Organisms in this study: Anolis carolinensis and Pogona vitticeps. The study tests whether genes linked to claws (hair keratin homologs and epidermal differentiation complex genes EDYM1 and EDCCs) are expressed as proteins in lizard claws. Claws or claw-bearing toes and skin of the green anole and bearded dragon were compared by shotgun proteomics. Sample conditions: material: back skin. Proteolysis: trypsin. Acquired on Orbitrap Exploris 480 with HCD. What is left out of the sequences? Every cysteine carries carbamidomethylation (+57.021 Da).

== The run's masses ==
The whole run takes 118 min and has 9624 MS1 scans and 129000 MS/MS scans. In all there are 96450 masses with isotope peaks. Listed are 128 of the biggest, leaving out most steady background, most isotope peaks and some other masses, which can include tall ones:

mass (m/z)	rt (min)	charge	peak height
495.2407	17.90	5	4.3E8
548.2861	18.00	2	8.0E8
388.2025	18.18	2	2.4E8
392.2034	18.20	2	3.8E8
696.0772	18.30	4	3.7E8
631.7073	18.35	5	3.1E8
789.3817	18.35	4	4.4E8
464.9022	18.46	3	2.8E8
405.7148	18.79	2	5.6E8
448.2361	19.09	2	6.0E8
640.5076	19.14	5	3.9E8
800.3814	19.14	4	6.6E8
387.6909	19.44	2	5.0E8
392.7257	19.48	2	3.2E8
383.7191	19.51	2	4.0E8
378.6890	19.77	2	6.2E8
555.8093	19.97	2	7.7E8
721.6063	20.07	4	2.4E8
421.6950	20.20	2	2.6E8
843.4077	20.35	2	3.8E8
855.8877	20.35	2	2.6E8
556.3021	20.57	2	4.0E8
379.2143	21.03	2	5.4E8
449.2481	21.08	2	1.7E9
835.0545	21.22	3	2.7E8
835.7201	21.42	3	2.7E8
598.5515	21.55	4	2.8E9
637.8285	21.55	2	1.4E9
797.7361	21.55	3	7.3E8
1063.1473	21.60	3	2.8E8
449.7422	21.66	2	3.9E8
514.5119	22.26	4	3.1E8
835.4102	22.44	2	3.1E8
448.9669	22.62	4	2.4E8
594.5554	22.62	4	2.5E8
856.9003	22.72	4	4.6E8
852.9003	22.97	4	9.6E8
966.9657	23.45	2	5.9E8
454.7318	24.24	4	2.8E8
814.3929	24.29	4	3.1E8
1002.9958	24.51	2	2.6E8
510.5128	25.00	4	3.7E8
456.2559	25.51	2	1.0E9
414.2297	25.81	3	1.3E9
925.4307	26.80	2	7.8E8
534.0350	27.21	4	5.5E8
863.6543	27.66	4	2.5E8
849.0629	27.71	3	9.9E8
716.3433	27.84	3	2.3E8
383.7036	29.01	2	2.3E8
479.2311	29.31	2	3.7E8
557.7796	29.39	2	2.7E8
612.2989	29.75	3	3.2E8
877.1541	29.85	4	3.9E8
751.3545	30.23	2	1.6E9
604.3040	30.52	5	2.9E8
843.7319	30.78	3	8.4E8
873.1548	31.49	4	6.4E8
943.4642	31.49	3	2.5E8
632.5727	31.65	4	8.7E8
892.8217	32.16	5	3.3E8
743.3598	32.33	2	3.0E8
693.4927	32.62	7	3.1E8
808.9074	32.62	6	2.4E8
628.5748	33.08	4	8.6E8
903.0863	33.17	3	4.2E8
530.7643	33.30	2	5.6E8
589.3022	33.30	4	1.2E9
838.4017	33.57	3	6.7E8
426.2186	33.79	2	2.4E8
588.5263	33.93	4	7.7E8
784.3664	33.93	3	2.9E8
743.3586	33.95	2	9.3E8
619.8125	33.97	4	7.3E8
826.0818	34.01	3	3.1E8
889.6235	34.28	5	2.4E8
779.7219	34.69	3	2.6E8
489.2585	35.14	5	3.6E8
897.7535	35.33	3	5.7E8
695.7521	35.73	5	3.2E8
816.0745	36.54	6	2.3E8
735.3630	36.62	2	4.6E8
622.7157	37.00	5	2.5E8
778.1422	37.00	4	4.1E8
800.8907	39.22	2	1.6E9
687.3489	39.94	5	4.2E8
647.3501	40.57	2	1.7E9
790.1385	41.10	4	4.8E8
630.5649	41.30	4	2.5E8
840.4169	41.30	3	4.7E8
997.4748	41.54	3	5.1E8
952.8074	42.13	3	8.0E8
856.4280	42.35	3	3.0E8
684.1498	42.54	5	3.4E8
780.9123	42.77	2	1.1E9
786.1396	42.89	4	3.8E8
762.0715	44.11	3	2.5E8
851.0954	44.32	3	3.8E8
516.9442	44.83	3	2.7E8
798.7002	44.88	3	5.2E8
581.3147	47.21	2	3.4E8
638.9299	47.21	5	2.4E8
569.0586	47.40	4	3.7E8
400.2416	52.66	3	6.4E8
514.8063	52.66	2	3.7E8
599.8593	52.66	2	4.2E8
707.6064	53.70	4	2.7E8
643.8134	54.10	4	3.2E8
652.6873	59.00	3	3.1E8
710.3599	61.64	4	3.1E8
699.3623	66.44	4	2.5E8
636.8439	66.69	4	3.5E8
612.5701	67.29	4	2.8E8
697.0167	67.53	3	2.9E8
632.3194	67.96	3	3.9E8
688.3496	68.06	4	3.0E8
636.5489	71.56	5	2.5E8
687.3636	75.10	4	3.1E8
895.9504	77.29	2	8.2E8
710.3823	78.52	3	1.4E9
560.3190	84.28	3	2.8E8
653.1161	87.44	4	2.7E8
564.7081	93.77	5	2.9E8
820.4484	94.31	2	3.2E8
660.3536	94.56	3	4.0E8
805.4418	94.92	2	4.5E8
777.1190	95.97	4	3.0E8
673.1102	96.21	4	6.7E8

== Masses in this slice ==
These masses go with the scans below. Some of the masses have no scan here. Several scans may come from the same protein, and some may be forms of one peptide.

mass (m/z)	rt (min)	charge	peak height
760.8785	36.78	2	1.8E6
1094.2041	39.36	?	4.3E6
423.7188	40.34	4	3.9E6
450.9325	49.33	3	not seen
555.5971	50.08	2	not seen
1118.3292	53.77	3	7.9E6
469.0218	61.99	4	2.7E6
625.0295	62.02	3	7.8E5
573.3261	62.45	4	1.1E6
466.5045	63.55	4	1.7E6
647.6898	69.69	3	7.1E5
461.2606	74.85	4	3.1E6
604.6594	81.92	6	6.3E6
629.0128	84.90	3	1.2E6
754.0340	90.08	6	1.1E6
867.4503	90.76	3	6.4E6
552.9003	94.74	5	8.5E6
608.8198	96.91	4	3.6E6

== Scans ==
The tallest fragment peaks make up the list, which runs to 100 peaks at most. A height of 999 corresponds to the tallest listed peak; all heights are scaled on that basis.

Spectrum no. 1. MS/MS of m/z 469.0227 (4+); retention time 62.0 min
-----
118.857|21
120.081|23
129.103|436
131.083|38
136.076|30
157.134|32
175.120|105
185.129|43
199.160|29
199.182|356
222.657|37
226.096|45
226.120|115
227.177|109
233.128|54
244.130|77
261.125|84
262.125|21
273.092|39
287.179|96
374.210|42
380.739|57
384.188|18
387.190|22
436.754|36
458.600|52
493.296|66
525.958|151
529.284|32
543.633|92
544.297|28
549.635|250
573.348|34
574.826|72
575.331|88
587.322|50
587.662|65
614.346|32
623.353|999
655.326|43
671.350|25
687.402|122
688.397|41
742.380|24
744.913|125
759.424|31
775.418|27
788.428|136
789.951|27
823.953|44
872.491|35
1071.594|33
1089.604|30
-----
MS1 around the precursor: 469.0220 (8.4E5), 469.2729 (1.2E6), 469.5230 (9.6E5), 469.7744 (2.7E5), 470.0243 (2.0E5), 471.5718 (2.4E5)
Candidates: {"ILASDKPYILADELRR": "confident"}
Ions assigned: {"175.120": "y1", "222.657": "y3(2+)", "573.348": "y4", "287.179": "y4(2+)", "759.424": "y6", "872.491": "y7", "436.754": "y7(2+)", "493.296": "y8(2+)", "574.826": "y9(2+)", "623.353": "y10(2+)", "687.402": "y11(2+)", "458.600": "y11(3+)", "744.913": "y12(2+)", "788.428": "y13(2+)", "525.958": "y13(3+)", "823.953": "y14(2+)", "549.635": "y14(3+)", "227.177": "b2", "671.350": "y5-NH3", "742.380": "y6-NH3", "614.346": "y10-H2O(2+)", "199.182": "a2", "157.134": "internal LA-CO", "185.129": "internal LA", "233.128": "internal PY-CO", "244.130": "internal DK", "261.125": "internal PY", "374.210": "internal PYI", "387.190": "internal LASD", "136.076": "imm. Y", "575.331": "y9(2+) isotope"}

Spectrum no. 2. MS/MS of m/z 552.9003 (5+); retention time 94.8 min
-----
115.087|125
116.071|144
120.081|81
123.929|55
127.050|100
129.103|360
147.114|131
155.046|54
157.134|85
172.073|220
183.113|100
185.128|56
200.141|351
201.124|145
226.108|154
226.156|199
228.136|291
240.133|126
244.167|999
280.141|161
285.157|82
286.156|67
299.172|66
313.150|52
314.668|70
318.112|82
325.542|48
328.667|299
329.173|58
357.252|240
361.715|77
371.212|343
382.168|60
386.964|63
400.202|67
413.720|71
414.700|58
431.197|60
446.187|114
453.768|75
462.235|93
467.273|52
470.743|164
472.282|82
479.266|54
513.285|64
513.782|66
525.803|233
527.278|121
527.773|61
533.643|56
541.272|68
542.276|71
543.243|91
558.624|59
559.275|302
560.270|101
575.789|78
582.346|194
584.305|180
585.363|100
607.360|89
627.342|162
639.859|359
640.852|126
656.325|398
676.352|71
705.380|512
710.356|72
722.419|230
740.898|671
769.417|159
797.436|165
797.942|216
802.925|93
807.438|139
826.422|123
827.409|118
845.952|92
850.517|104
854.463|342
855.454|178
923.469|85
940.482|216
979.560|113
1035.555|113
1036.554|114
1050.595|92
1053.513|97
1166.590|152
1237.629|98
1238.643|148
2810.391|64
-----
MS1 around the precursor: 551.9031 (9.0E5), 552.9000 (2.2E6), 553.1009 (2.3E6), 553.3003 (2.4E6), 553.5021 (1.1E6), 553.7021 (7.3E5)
Candidates: {"LSKDDPLGNINLAMDIAEKHLDIPK": "confident"}
Ions assigned: {"147.114": "y1", "244.167": "y2", "357.252": "y3", "472.282": "y4", "585.363": "y5", "722.419": "y6", "361.715": "y6(2+)", "850.517": "y7", "979.560": "y8", "1050.595": "y9", "525.803": "y9(2+)", "582.346": "y10(2+)", "639.859": "y11(2+)", "705.380": "y12(2+)", "740.898": "y13(2+)", "797.436": "y14(2+)", "854.463": "y15(2+)", "201.124": "b2", "559.275": "b5", "280.141": "b5(2+)", "656.325": "b6", "328.667": "b6(2+)", "769.417": "b7", "413.720": "b8(2+)", "940.482": "b9", "470.743": "b9(2+)", "584.305": "b11(2+)", "640.852": "b12(2+)", "129.103": "y1-H2O", "226.156": "y2-H2O", "845.952": "y15-NH3(2+)", "183.113": "b2-H2O", "1035.555": "b10-H2O", "575.789": "b11-NH3(2+)", "157.134": "internal LA-CO", "172.073": "internal GN", "185.128": "internal LA", "200.141": "internal NI-CO", "228.136": "internal NI", "285.157": "internal LGN", "299.172": "internal NLA", "318.112": "internal AMD", "431.197": "internal LAMD", "446.187": "internal SKDD", "479.266": "internal HLDI", "797.942": "y14(2+) isotope", "1036.554": "b10-H2O isotope"}

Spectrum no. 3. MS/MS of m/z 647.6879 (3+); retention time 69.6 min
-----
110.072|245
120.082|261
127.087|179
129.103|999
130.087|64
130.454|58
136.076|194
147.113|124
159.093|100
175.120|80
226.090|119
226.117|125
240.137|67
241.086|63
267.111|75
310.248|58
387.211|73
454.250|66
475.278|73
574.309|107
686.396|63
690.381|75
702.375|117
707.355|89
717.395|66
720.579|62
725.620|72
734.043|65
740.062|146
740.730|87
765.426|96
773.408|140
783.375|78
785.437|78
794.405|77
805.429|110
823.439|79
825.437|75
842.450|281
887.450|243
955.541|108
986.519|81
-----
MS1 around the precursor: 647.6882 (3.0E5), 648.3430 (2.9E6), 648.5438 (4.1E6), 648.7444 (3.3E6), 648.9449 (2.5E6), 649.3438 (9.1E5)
Candidates: {"RQFAAQANVIGPWIQNK": "confident"}
Ions assigned: {"147.113": "y1", "785.437": "y6", "842.450": "y7", "955.541": "y8", "574.309": "b5", "702.375": "b6", "773.408": "b7", "387.211": "b7(2+)", "887.450": "b8", "986.519": "b9", "129.103": "y1-H2O", "130.087": "y1-NH3", "825.437": "y7-NH3", "120.082": "imm. F", "159.093": "imm. W"}

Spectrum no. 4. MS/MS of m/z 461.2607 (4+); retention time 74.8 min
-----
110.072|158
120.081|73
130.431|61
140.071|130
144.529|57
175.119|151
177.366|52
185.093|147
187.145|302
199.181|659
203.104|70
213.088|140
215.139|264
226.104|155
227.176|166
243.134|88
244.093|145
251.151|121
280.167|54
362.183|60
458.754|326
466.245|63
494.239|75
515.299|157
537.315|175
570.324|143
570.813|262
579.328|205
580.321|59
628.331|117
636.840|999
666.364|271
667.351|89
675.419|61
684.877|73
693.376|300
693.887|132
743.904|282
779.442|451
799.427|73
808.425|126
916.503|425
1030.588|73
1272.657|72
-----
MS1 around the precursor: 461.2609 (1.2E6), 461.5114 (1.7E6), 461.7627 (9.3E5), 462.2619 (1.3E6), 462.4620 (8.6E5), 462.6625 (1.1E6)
Candidates: {"LLETIDQLHLEFSKR": "confident"}
Ions assigned: {"175.119": "y1", "537.315": "y4", "666.364": "y5", "779.442": "y6", "916.503": "y7", "458.754": "y7(2+)", "515.299": "y8(2+)", "579.328": "y9(2+)", "1272.657": "y10", "636.840": "y10(2+)", "693.376": "y11(2+)", "743.904": "y12(2+)", "808.425": "y13(2+)", "227.176": "b2", "570.324": "y9-H2O(2+)", "570.813": "y9-NH3(2+)", "628.331": "y10-NH3(2+)", "684.877": "y11-NH3(2+)", "799.427": "y13-H2O(2+)", "580.321": "b10-NH3(2+)", "199.181": "a2", "187.145": "internal TI-CO", "215.139": "internal TI", "243.134": "internal LE", "244.093": "internal DQ", "251.151": "internal LH", "494.239": "internal DQLH", "110.072": "imm. H", "120.081": "imm. F"}

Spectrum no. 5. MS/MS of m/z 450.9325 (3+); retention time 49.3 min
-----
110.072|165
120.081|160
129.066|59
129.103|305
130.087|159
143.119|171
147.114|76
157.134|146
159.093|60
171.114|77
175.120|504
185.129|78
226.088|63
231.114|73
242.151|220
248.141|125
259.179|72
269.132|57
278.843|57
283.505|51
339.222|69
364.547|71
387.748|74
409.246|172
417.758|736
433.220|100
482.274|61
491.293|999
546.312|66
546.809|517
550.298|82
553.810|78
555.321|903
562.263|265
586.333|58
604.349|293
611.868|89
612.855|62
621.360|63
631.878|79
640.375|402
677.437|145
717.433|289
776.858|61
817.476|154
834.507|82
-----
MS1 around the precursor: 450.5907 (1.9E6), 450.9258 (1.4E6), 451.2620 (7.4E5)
Candidates: {"AGLQFPVGRIHR": "confident"}
Ions assigned: {"175.120": "y1", "834.507": "y7", "417.758": "y7(2+)", "491.293": "y8(2+)", "555.321": "y9(2+)", "611.868": "y10(2+)", "640.375": "y11(2+)", "129.066": "b2", "242.151": "b3", "621.360": "y5-NH3", "817.476": "y7-NH3", "409.246": "y7-NH3(2+)", "546.809": "y9-NH3(2+)", "143.119": "internal GL-CO", "171.114": "internal GL", "110.072": "imm. H", "120.081": "imm. F"}

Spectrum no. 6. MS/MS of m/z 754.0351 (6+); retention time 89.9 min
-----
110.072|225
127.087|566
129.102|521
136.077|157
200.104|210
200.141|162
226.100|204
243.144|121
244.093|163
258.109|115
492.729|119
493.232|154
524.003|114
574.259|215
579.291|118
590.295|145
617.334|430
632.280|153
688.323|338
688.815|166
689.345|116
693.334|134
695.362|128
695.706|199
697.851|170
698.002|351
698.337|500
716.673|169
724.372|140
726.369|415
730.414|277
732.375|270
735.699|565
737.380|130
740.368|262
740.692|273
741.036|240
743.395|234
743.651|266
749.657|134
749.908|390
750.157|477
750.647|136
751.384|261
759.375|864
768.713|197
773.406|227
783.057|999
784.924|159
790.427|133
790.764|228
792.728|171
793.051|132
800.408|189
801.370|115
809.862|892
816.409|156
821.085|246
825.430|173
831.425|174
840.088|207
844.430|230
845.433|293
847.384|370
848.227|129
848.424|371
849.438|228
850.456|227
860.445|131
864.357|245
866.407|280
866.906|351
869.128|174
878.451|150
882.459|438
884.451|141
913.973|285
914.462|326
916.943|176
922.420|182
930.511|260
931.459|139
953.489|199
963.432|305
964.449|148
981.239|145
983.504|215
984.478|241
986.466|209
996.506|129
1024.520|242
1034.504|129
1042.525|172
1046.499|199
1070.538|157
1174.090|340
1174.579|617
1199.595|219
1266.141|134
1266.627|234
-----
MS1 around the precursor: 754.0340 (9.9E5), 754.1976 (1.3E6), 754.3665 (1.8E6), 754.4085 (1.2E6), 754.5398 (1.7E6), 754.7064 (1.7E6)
Candidates: {"KHEAFESDLAAHQDRVEQIAAIAQELNELDYHDAASVNDR": "fairly confident"}
Ions assigned: {"590.295": "y5", "732.375": "y7", "847.384": "y8", "492.729": "y9(2+)", "574.259": "y10(2+)", "688.323": "y12(2+)", "809.862": "y14(2+)", "866.407": "y15(2+)", "1046.499": "b18(2+)", "698.002": "b18(3+)", "735.699": "b19(3+)", "759.375": "b20(3+)", "1174.090": "b21(2+)", "783.057": "b21(3+)", "1266.141": "b23(2+)", "844.430": "b23(3+)", "922.420": "y16-NH3(2+)", "258.109": "internal DAA", "110.072": "imm. H", "136.077": "imm. Y", "698.337": "b18(3+) isotope", "866.906": "y15(2+) isotope"}

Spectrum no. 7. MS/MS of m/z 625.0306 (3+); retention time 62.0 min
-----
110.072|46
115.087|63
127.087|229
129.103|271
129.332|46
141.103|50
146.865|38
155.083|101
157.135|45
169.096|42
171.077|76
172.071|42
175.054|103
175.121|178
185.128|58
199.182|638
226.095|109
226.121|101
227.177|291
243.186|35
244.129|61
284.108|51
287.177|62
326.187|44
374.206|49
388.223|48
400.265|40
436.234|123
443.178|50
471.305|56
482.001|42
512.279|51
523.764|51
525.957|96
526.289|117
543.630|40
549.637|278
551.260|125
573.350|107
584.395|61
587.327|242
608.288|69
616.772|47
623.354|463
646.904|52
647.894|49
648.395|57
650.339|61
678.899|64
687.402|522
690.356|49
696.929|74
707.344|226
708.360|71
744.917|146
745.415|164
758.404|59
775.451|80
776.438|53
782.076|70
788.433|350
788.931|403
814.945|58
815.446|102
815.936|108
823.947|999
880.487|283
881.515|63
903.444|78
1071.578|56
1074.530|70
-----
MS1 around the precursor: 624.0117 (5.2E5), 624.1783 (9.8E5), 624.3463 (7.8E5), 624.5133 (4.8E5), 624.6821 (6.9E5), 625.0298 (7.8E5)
Same neutral mass as scan 1, at another charge and at about the same time. Recurring here: scan 1's y4(2+), y10(2+), y11(2+), y12(2+), y13(2+), y13(3+), y14(2+) and y14(3+).
Candidates: {"ILASDKPYILADELRR": "fairly confident"}
Ions assigned: {"175.121": "y1", "573.350": "y4", "287.177": "y4(2+)", "623.354": "y10(2+)", "687.402": "y11(2+)", "744.917": "y12(2+)", "788.433": "y13(2+)", "525.957": "y13(3+)", "823.947": "y14(2+)", "549.637": "y14(3+)", "880.487": "y15(2+)", "587.327": "y15(3+)", "227.177": "b2", "814.945": "y14-H2O(2+)", "815.446": "y14-NH3(2+)", "436.234": "b8-NH3(2+)", "199.182": "a2", "157.135": "internal LA-CO", "185.128": "internal LA", "244.129": "internal DK", "374.206": "internal PYI", "526.289": "y13(3+) isotope", "745.415": "y12(2+) isotope", "788.931": "y13(2+) isotope"}

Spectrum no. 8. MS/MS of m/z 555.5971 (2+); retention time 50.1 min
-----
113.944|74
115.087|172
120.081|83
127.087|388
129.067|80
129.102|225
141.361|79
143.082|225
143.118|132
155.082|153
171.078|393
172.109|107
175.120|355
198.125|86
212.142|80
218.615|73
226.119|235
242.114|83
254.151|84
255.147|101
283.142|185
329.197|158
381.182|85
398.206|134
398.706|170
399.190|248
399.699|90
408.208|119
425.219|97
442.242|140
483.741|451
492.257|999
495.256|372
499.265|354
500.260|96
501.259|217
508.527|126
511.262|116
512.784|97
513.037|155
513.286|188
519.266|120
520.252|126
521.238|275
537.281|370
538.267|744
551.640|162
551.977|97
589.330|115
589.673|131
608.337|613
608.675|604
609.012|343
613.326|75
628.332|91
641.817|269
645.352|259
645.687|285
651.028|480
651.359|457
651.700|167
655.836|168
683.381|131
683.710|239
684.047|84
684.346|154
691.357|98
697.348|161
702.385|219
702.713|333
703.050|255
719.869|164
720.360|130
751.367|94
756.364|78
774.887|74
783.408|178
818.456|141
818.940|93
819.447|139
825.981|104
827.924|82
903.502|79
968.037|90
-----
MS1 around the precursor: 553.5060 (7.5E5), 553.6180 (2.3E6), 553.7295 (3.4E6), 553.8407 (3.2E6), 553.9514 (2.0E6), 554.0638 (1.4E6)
Candidates: unidentified

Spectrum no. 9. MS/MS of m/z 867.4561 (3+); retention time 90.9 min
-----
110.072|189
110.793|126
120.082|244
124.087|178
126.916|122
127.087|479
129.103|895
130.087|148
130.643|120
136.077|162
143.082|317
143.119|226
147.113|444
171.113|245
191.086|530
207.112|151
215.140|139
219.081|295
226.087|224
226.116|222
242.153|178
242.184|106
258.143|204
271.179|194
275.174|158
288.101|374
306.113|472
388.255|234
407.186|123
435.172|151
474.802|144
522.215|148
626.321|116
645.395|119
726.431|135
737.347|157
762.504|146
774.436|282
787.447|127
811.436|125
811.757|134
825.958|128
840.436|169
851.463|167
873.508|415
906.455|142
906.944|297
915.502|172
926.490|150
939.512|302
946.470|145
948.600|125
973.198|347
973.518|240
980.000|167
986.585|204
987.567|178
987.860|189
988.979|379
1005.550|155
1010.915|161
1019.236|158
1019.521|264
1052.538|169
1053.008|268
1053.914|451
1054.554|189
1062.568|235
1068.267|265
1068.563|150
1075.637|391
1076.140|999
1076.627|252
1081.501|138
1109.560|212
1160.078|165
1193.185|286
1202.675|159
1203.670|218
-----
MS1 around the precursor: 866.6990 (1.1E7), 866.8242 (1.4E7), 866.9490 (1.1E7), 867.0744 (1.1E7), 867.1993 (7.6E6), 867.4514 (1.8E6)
Candidates: unknown

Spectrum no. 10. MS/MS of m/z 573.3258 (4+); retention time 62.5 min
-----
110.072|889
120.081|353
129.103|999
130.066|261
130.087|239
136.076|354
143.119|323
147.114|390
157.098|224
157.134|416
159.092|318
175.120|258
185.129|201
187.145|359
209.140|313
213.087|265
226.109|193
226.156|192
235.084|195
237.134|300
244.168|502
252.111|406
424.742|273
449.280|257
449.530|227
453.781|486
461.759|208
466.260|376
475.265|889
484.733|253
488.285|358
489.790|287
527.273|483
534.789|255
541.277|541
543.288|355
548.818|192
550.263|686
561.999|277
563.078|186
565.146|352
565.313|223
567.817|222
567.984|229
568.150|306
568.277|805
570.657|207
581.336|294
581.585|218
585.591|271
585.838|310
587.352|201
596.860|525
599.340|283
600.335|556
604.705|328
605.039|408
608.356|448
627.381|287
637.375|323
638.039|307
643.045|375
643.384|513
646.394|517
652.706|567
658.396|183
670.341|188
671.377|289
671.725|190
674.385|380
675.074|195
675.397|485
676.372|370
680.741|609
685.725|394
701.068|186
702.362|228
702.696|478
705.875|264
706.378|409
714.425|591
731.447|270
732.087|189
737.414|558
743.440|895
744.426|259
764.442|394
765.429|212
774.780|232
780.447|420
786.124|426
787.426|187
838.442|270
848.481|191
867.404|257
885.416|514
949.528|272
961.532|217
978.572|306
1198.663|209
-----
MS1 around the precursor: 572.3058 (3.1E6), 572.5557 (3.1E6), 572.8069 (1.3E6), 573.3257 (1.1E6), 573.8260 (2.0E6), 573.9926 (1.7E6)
Candidates: {"HTVETPYGIVTITIHGTPKPK at M+1": "confident"}
Ions assigned: {"147.114": "y1", "244.168": "y2", "627.381": "y6", "764.442": "y7", "978.572": "y9", "489.790": "y9(2+)", "596.860": "y11(2+)", "646.394": "y12(2+)", "731.447": "y14(2+)", "608.356": "y17(3+)", "568.277": "b5", "885.416": "b8", "129.103": "y1-H2O", "130.087": "y1-NH3", "226.156": "y2-H2O", "550.263": "b5-H2O", "867.404": "b8-H2O", "110.072": "imm. H", "136.076": "imm. Y"}

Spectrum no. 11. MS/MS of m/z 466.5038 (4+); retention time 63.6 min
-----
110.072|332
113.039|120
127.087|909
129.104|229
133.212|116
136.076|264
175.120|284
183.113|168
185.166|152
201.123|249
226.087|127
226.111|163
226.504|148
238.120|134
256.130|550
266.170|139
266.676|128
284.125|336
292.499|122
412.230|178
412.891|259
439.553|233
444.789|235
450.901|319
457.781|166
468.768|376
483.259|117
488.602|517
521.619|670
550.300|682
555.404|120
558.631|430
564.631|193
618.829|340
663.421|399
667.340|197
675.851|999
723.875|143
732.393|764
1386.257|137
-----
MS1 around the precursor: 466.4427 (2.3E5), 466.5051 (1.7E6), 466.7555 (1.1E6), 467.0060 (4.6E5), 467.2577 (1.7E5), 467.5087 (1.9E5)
Candidates: none found

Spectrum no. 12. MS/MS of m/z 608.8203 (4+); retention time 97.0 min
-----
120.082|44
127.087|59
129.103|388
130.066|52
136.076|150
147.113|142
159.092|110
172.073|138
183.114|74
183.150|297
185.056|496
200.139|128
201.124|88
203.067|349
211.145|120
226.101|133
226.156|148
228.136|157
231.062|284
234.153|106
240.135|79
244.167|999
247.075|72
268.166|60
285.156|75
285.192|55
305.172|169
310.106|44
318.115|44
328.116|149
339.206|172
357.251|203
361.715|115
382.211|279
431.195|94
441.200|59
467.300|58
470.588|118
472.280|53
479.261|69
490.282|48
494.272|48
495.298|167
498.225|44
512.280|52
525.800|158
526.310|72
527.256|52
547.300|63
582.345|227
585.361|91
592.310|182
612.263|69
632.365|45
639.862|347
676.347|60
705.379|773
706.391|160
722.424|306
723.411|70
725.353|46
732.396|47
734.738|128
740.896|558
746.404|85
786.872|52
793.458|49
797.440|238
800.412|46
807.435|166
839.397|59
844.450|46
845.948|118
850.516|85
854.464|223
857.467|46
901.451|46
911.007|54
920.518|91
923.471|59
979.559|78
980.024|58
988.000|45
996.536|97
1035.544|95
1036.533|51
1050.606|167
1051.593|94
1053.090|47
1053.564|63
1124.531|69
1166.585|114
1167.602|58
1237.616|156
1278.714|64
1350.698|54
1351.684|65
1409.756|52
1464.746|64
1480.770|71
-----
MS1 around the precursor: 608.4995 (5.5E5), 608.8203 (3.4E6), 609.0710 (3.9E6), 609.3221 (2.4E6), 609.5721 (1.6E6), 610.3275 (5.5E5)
Compared with scan 2, the neutral mass is about 328.21 Da lighter. Shared peaks include scan 2's y9, y9(2+), y10(2+), y11(2+), y12(2+), y13(2+), y14(2+) and y15(2+). Moved by the same mass: scan 2's b5 to 231.062 (b2 here), b6 to 328.116 (b3 here), b7 to 441.200 (b4 here), b9 to 612.263 (b6 here).
Candidates: {"DDPLGNINLAMDIAEKHLDIPK": "confident"}
Ions assigned: {"147.113": "y1", "244.167": "y2", "357.251": "y3", "472.280": "y4", "585.361": "y5", "722.424": "y6", "361.715": "y6(2+)", "850.516": "y7", "979.559": "y8", "490.282": "y8(2+)", "1050.606": "y9", "525.800": "y9(2+)", "582.345": "y10(2+)", "1278.714": "y11", "639.862": "y11(2+)", "1409.756": "y12", "705.379": "y12(2+)", "470.588": "y12(3+)", "1480.770": "y13", "740.896": "y13(2+)", "494.272": "y13(3+)", "797.440": "y14(2+)", "854.464": "y15(2+)", "911.007": "y16(2+)", "996.536": "y18(2+)", "1053.090": "y19(2+)", "734.738": "y20(3+)", "231.062": "b2", "328.116": "b3", "441.200": "b4", "498.225": "b5", "612.263": "b6", "725.353": "b7", "839.397": "b8", "129.103": "y1-H2O", "226.156": "y2-H2O", "732.396": "y13-NH3(2+)", "845.948": "y15-NH3(2+)", "310.106": "b3-H2O", "203.067": "a2", "172.073": "internal GN", "183.150": "internal PL-CO", "200.139": "internal NI-CO", "211.145": "internal PL", "228.136": "internal NI", "247.075": "internal MD", "268.166": "internal PLG", "285.156": "internal LGN", "318.115": "internal AMD", "382.211": "internal PLGN", "431.195": "internal LAMD", "479.261": "internal HLDI", "495.298": "internal PLGNI"}

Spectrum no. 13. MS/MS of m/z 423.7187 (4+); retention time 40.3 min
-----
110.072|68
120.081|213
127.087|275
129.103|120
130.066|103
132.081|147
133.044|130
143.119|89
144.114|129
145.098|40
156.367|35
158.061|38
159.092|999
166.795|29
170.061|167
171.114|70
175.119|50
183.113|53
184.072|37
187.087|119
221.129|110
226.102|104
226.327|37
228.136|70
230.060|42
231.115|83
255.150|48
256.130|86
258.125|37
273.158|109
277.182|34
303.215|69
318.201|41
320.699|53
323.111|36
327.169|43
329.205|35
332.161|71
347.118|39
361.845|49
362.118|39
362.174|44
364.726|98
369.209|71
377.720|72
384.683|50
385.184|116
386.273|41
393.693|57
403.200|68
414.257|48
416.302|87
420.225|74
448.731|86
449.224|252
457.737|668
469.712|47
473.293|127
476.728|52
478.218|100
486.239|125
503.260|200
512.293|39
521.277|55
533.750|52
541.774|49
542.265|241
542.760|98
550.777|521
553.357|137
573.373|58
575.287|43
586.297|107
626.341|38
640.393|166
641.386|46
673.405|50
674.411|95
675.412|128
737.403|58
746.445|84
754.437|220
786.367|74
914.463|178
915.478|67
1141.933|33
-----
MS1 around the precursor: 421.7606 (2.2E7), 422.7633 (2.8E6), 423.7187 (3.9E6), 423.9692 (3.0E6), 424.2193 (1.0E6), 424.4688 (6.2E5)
Candidates: {"(carb)-KTFTAWCNSHLRK": "leaning", "K(carb)TFTAWCNSHLRK": "doubtful"}
Positional isomers that this scan does not fully resolve.
Ions assigned (best match): {"303.215": "y2", "416.302": "y3", "553.357": "y4", "277.182": "y4(2+)", "640.393": "y5", "320.699": "y5(2+)", "754.437": "y6", "377.720": "y6(2+)", "914.463": "y7", "457.737": "y7(2+)", "550.777": "y8(2+)", "586.297": "y9(2+)", "273.158": "b2", "420.225": "b3", "521.277": "b4", "469.712": "b7(2+)", "129.103": "y1-H2O", "737.403": "y6-NH3", "369.209": "y6-NH3(2+)", "448.731": "y7-H2O(2+)", "449.224": "y7-NH3(2+)", "541.774": "y8-H2O(2+)", "542.265": "y8-NH3(2+)", "255.150": "b2-H2O", "256.130": "b2-NH3", "403.200": "b3-NH3", "503.260": "b4-H2O", "575.287": "b5-NH3", "144.114": "a1", "258.125": "internal AW", "347.118": "internal WC", "110.072": "imm. H", "120.081": "imm. F", "133.044": "imm. C(cam)", "159.092": "imm. W"}

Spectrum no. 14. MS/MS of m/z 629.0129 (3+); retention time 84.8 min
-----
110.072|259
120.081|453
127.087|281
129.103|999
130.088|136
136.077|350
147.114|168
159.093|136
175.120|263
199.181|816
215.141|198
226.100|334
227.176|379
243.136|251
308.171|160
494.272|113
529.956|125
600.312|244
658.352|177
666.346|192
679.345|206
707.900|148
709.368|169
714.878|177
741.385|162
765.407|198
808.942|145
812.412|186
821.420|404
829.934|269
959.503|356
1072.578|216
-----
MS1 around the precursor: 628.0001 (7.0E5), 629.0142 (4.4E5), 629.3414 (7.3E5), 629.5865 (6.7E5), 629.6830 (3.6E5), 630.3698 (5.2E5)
Relative to scan 4, the neutral mass is about 43.00 Da heavier. The peaks in common include that scan's b2 and y1. Shifted by that mass, divided by the ion's charge: that scan's y5 to 709.368, y7 to 959.503, y10(2+) to 658.352, y11(2+) to 714.878, y12(2+) to 765.407.
Candidates: {"LLETIDQLHLEFSK(carb)R": "leaning"}
Ions assigned: {"175.120": "y1", "709.368": "y5", "959.503": "y7", "1072.578": "y8", "658.352": "y10(2+)", "714.878": "y11(2+)", "765.407": "y12(2+)", "829.934": "y13(2+)", "227.176": "b2", "821.420": "y13-NH3(2+)", "199.181": "a2", "215.141": "internal TI", "243.136": "internal LE", "110.072": "imm. H", "120.081": "imm. F"}

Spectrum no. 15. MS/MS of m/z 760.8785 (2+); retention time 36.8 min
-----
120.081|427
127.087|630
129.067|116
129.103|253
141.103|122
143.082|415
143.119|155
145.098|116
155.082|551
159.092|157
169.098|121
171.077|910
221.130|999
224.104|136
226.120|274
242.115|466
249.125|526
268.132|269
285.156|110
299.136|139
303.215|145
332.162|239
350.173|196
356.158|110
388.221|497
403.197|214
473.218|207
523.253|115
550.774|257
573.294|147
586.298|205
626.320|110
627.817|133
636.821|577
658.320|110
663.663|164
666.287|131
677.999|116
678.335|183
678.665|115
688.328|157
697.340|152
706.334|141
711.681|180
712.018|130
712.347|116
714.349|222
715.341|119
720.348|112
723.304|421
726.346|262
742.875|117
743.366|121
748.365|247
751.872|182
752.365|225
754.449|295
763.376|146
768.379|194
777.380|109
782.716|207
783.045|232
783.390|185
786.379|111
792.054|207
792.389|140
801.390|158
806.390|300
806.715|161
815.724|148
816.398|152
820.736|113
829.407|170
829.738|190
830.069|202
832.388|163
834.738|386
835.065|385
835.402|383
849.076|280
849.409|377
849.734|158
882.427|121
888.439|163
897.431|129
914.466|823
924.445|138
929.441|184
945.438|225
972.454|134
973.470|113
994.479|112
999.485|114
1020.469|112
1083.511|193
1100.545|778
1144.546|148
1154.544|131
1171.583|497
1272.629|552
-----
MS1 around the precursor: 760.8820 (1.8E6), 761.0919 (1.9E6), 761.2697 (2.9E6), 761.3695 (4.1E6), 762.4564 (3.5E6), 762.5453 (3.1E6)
Candidates: {"TFTAWCNSHLRK": "fairly confident"}
Ions assigned: {"303.215": "y2", "914.466": "y7", "1100.545": "y8", "550.774": "y8(2+)", "1171.583": "y9", "586.298": "y9(2+)", "1272.629": "y10", "636.821": "y10(2+)", "249.125": "b2", "350.173": "b3", "129.103": "y1-H2O", "897.431": "y7-NH3", "1083.511": "y8-NH3", "627.817": "y10-H2O(2+)", "332.162": "b3-H2O", "403.197": "b4-H2O", "221.130": "a2", "751.872": "precursor-H2O(2+)", "752.365": "precursor-NH3(2+)", "120.081": "imm. F", "159.092": "imm. W"}

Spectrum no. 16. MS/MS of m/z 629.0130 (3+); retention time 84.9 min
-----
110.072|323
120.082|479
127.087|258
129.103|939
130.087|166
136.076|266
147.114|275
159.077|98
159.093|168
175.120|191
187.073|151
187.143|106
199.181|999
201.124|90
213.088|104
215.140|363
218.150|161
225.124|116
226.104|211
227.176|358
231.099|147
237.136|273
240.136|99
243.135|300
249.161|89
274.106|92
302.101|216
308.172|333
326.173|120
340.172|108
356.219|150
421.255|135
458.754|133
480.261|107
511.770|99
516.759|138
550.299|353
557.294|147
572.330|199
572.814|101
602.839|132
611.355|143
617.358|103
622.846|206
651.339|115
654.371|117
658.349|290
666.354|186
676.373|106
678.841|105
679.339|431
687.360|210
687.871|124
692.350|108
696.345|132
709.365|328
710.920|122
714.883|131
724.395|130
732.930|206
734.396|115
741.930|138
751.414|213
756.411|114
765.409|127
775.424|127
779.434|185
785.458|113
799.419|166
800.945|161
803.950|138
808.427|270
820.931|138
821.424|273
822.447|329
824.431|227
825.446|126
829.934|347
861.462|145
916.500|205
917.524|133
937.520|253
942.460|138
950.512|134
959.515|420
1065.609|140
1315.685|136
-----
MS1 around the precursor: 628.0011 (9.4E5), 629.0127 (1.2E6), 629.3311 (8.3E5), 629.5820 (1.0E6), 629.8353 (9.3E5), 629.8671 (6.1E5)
Against scan 4, the neutral mass is about 43.00 Da heavier. Shared peaks include that scan's b2 and y1. Shifted by that mass, divided by the ion's charge: scan 4's y5 to 709.365, y6 to 822.447, y7 to 959.515, y7(2+) to 480.261, y10 to 1315.685.
Candidates: {"LLETIDQLHLEFSK(carb)R": "leaning"}
Ions assigned: {"175.120": "y1", "709.365": "y5", "822.447": "y6", "959.515": "y7", "480.261": "y7(2+)", "1315.685": "y10", "658.349": "y10(2+)", "714.883": "y11(2+)", "765.409": "y12(2+)", "829.934": "y13(2+)", "227.176": "b2", "356.219": "b3", "692.350": "y5-NH3", "756.411": "y12-H2O(2+)", "820.931": "y13-H2O(2+)", "821.424": "y13-NH3(2+)", "199.181": "a2", "110.072": "imm. H", "120.082": "imm. F"}

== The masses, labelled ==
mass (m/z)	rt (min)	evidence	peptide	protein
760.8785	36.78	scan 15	TFTAWCNSHLRK	ACTN3
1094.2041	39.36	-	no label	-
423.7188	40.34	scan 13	(carb)-KTFTAWCNSHLRK (site uncertain)	ACTN3
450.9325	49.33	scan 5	AGLQFPVGRIHR	H2AZ2
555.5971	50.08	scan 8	no label	-
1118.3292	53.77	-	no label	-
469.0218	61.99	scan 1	ILASDKPYILADELRR	a variant or close relative of ACTN3
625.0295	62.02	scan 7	ILASDKPYILADELRR	a variant or close relative of ACTN3
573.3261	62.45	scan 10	HTVETPYGIVTITIHGTPKPK at M+1	NDRG2
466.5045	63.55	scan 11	no label	-
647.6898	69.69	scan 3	RQFAAQANVIGPWIQNK	a variant or close relative of ACTN3
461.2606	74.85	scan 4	LLETIDQLHLEFSKR	a variant or close relative of ACTN3
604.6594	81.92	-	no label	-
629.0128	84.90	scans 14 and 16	LLETIDQLHLEFSK(carb)R (uncertain)	a variant or close relative of ACTN3, if the peptide is right
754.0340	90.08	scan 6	KHEAFESDLAAHQDRVEQIAAIAQELNELDYHDAASVNDR	a variant or close relative of ACTN3
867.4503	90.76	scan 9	no label	-
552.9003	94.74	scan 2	LSKDDPLGNINLAMDIAEKHLDIPK	a variant or close relative of ACTN3
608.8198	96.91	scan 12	DDPLGNINLAMDIAEKHLDIPK	a variant or close relative of ACTN3

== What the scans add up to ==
- Scans 1, 2, 3, 4, 6, 7, 12, 13 and 15: 8 peptides of Alpha-actinin-3 (ACTN3, A0A6J0V847) or of its close relatives. Scans 14 and 16 may belong here too.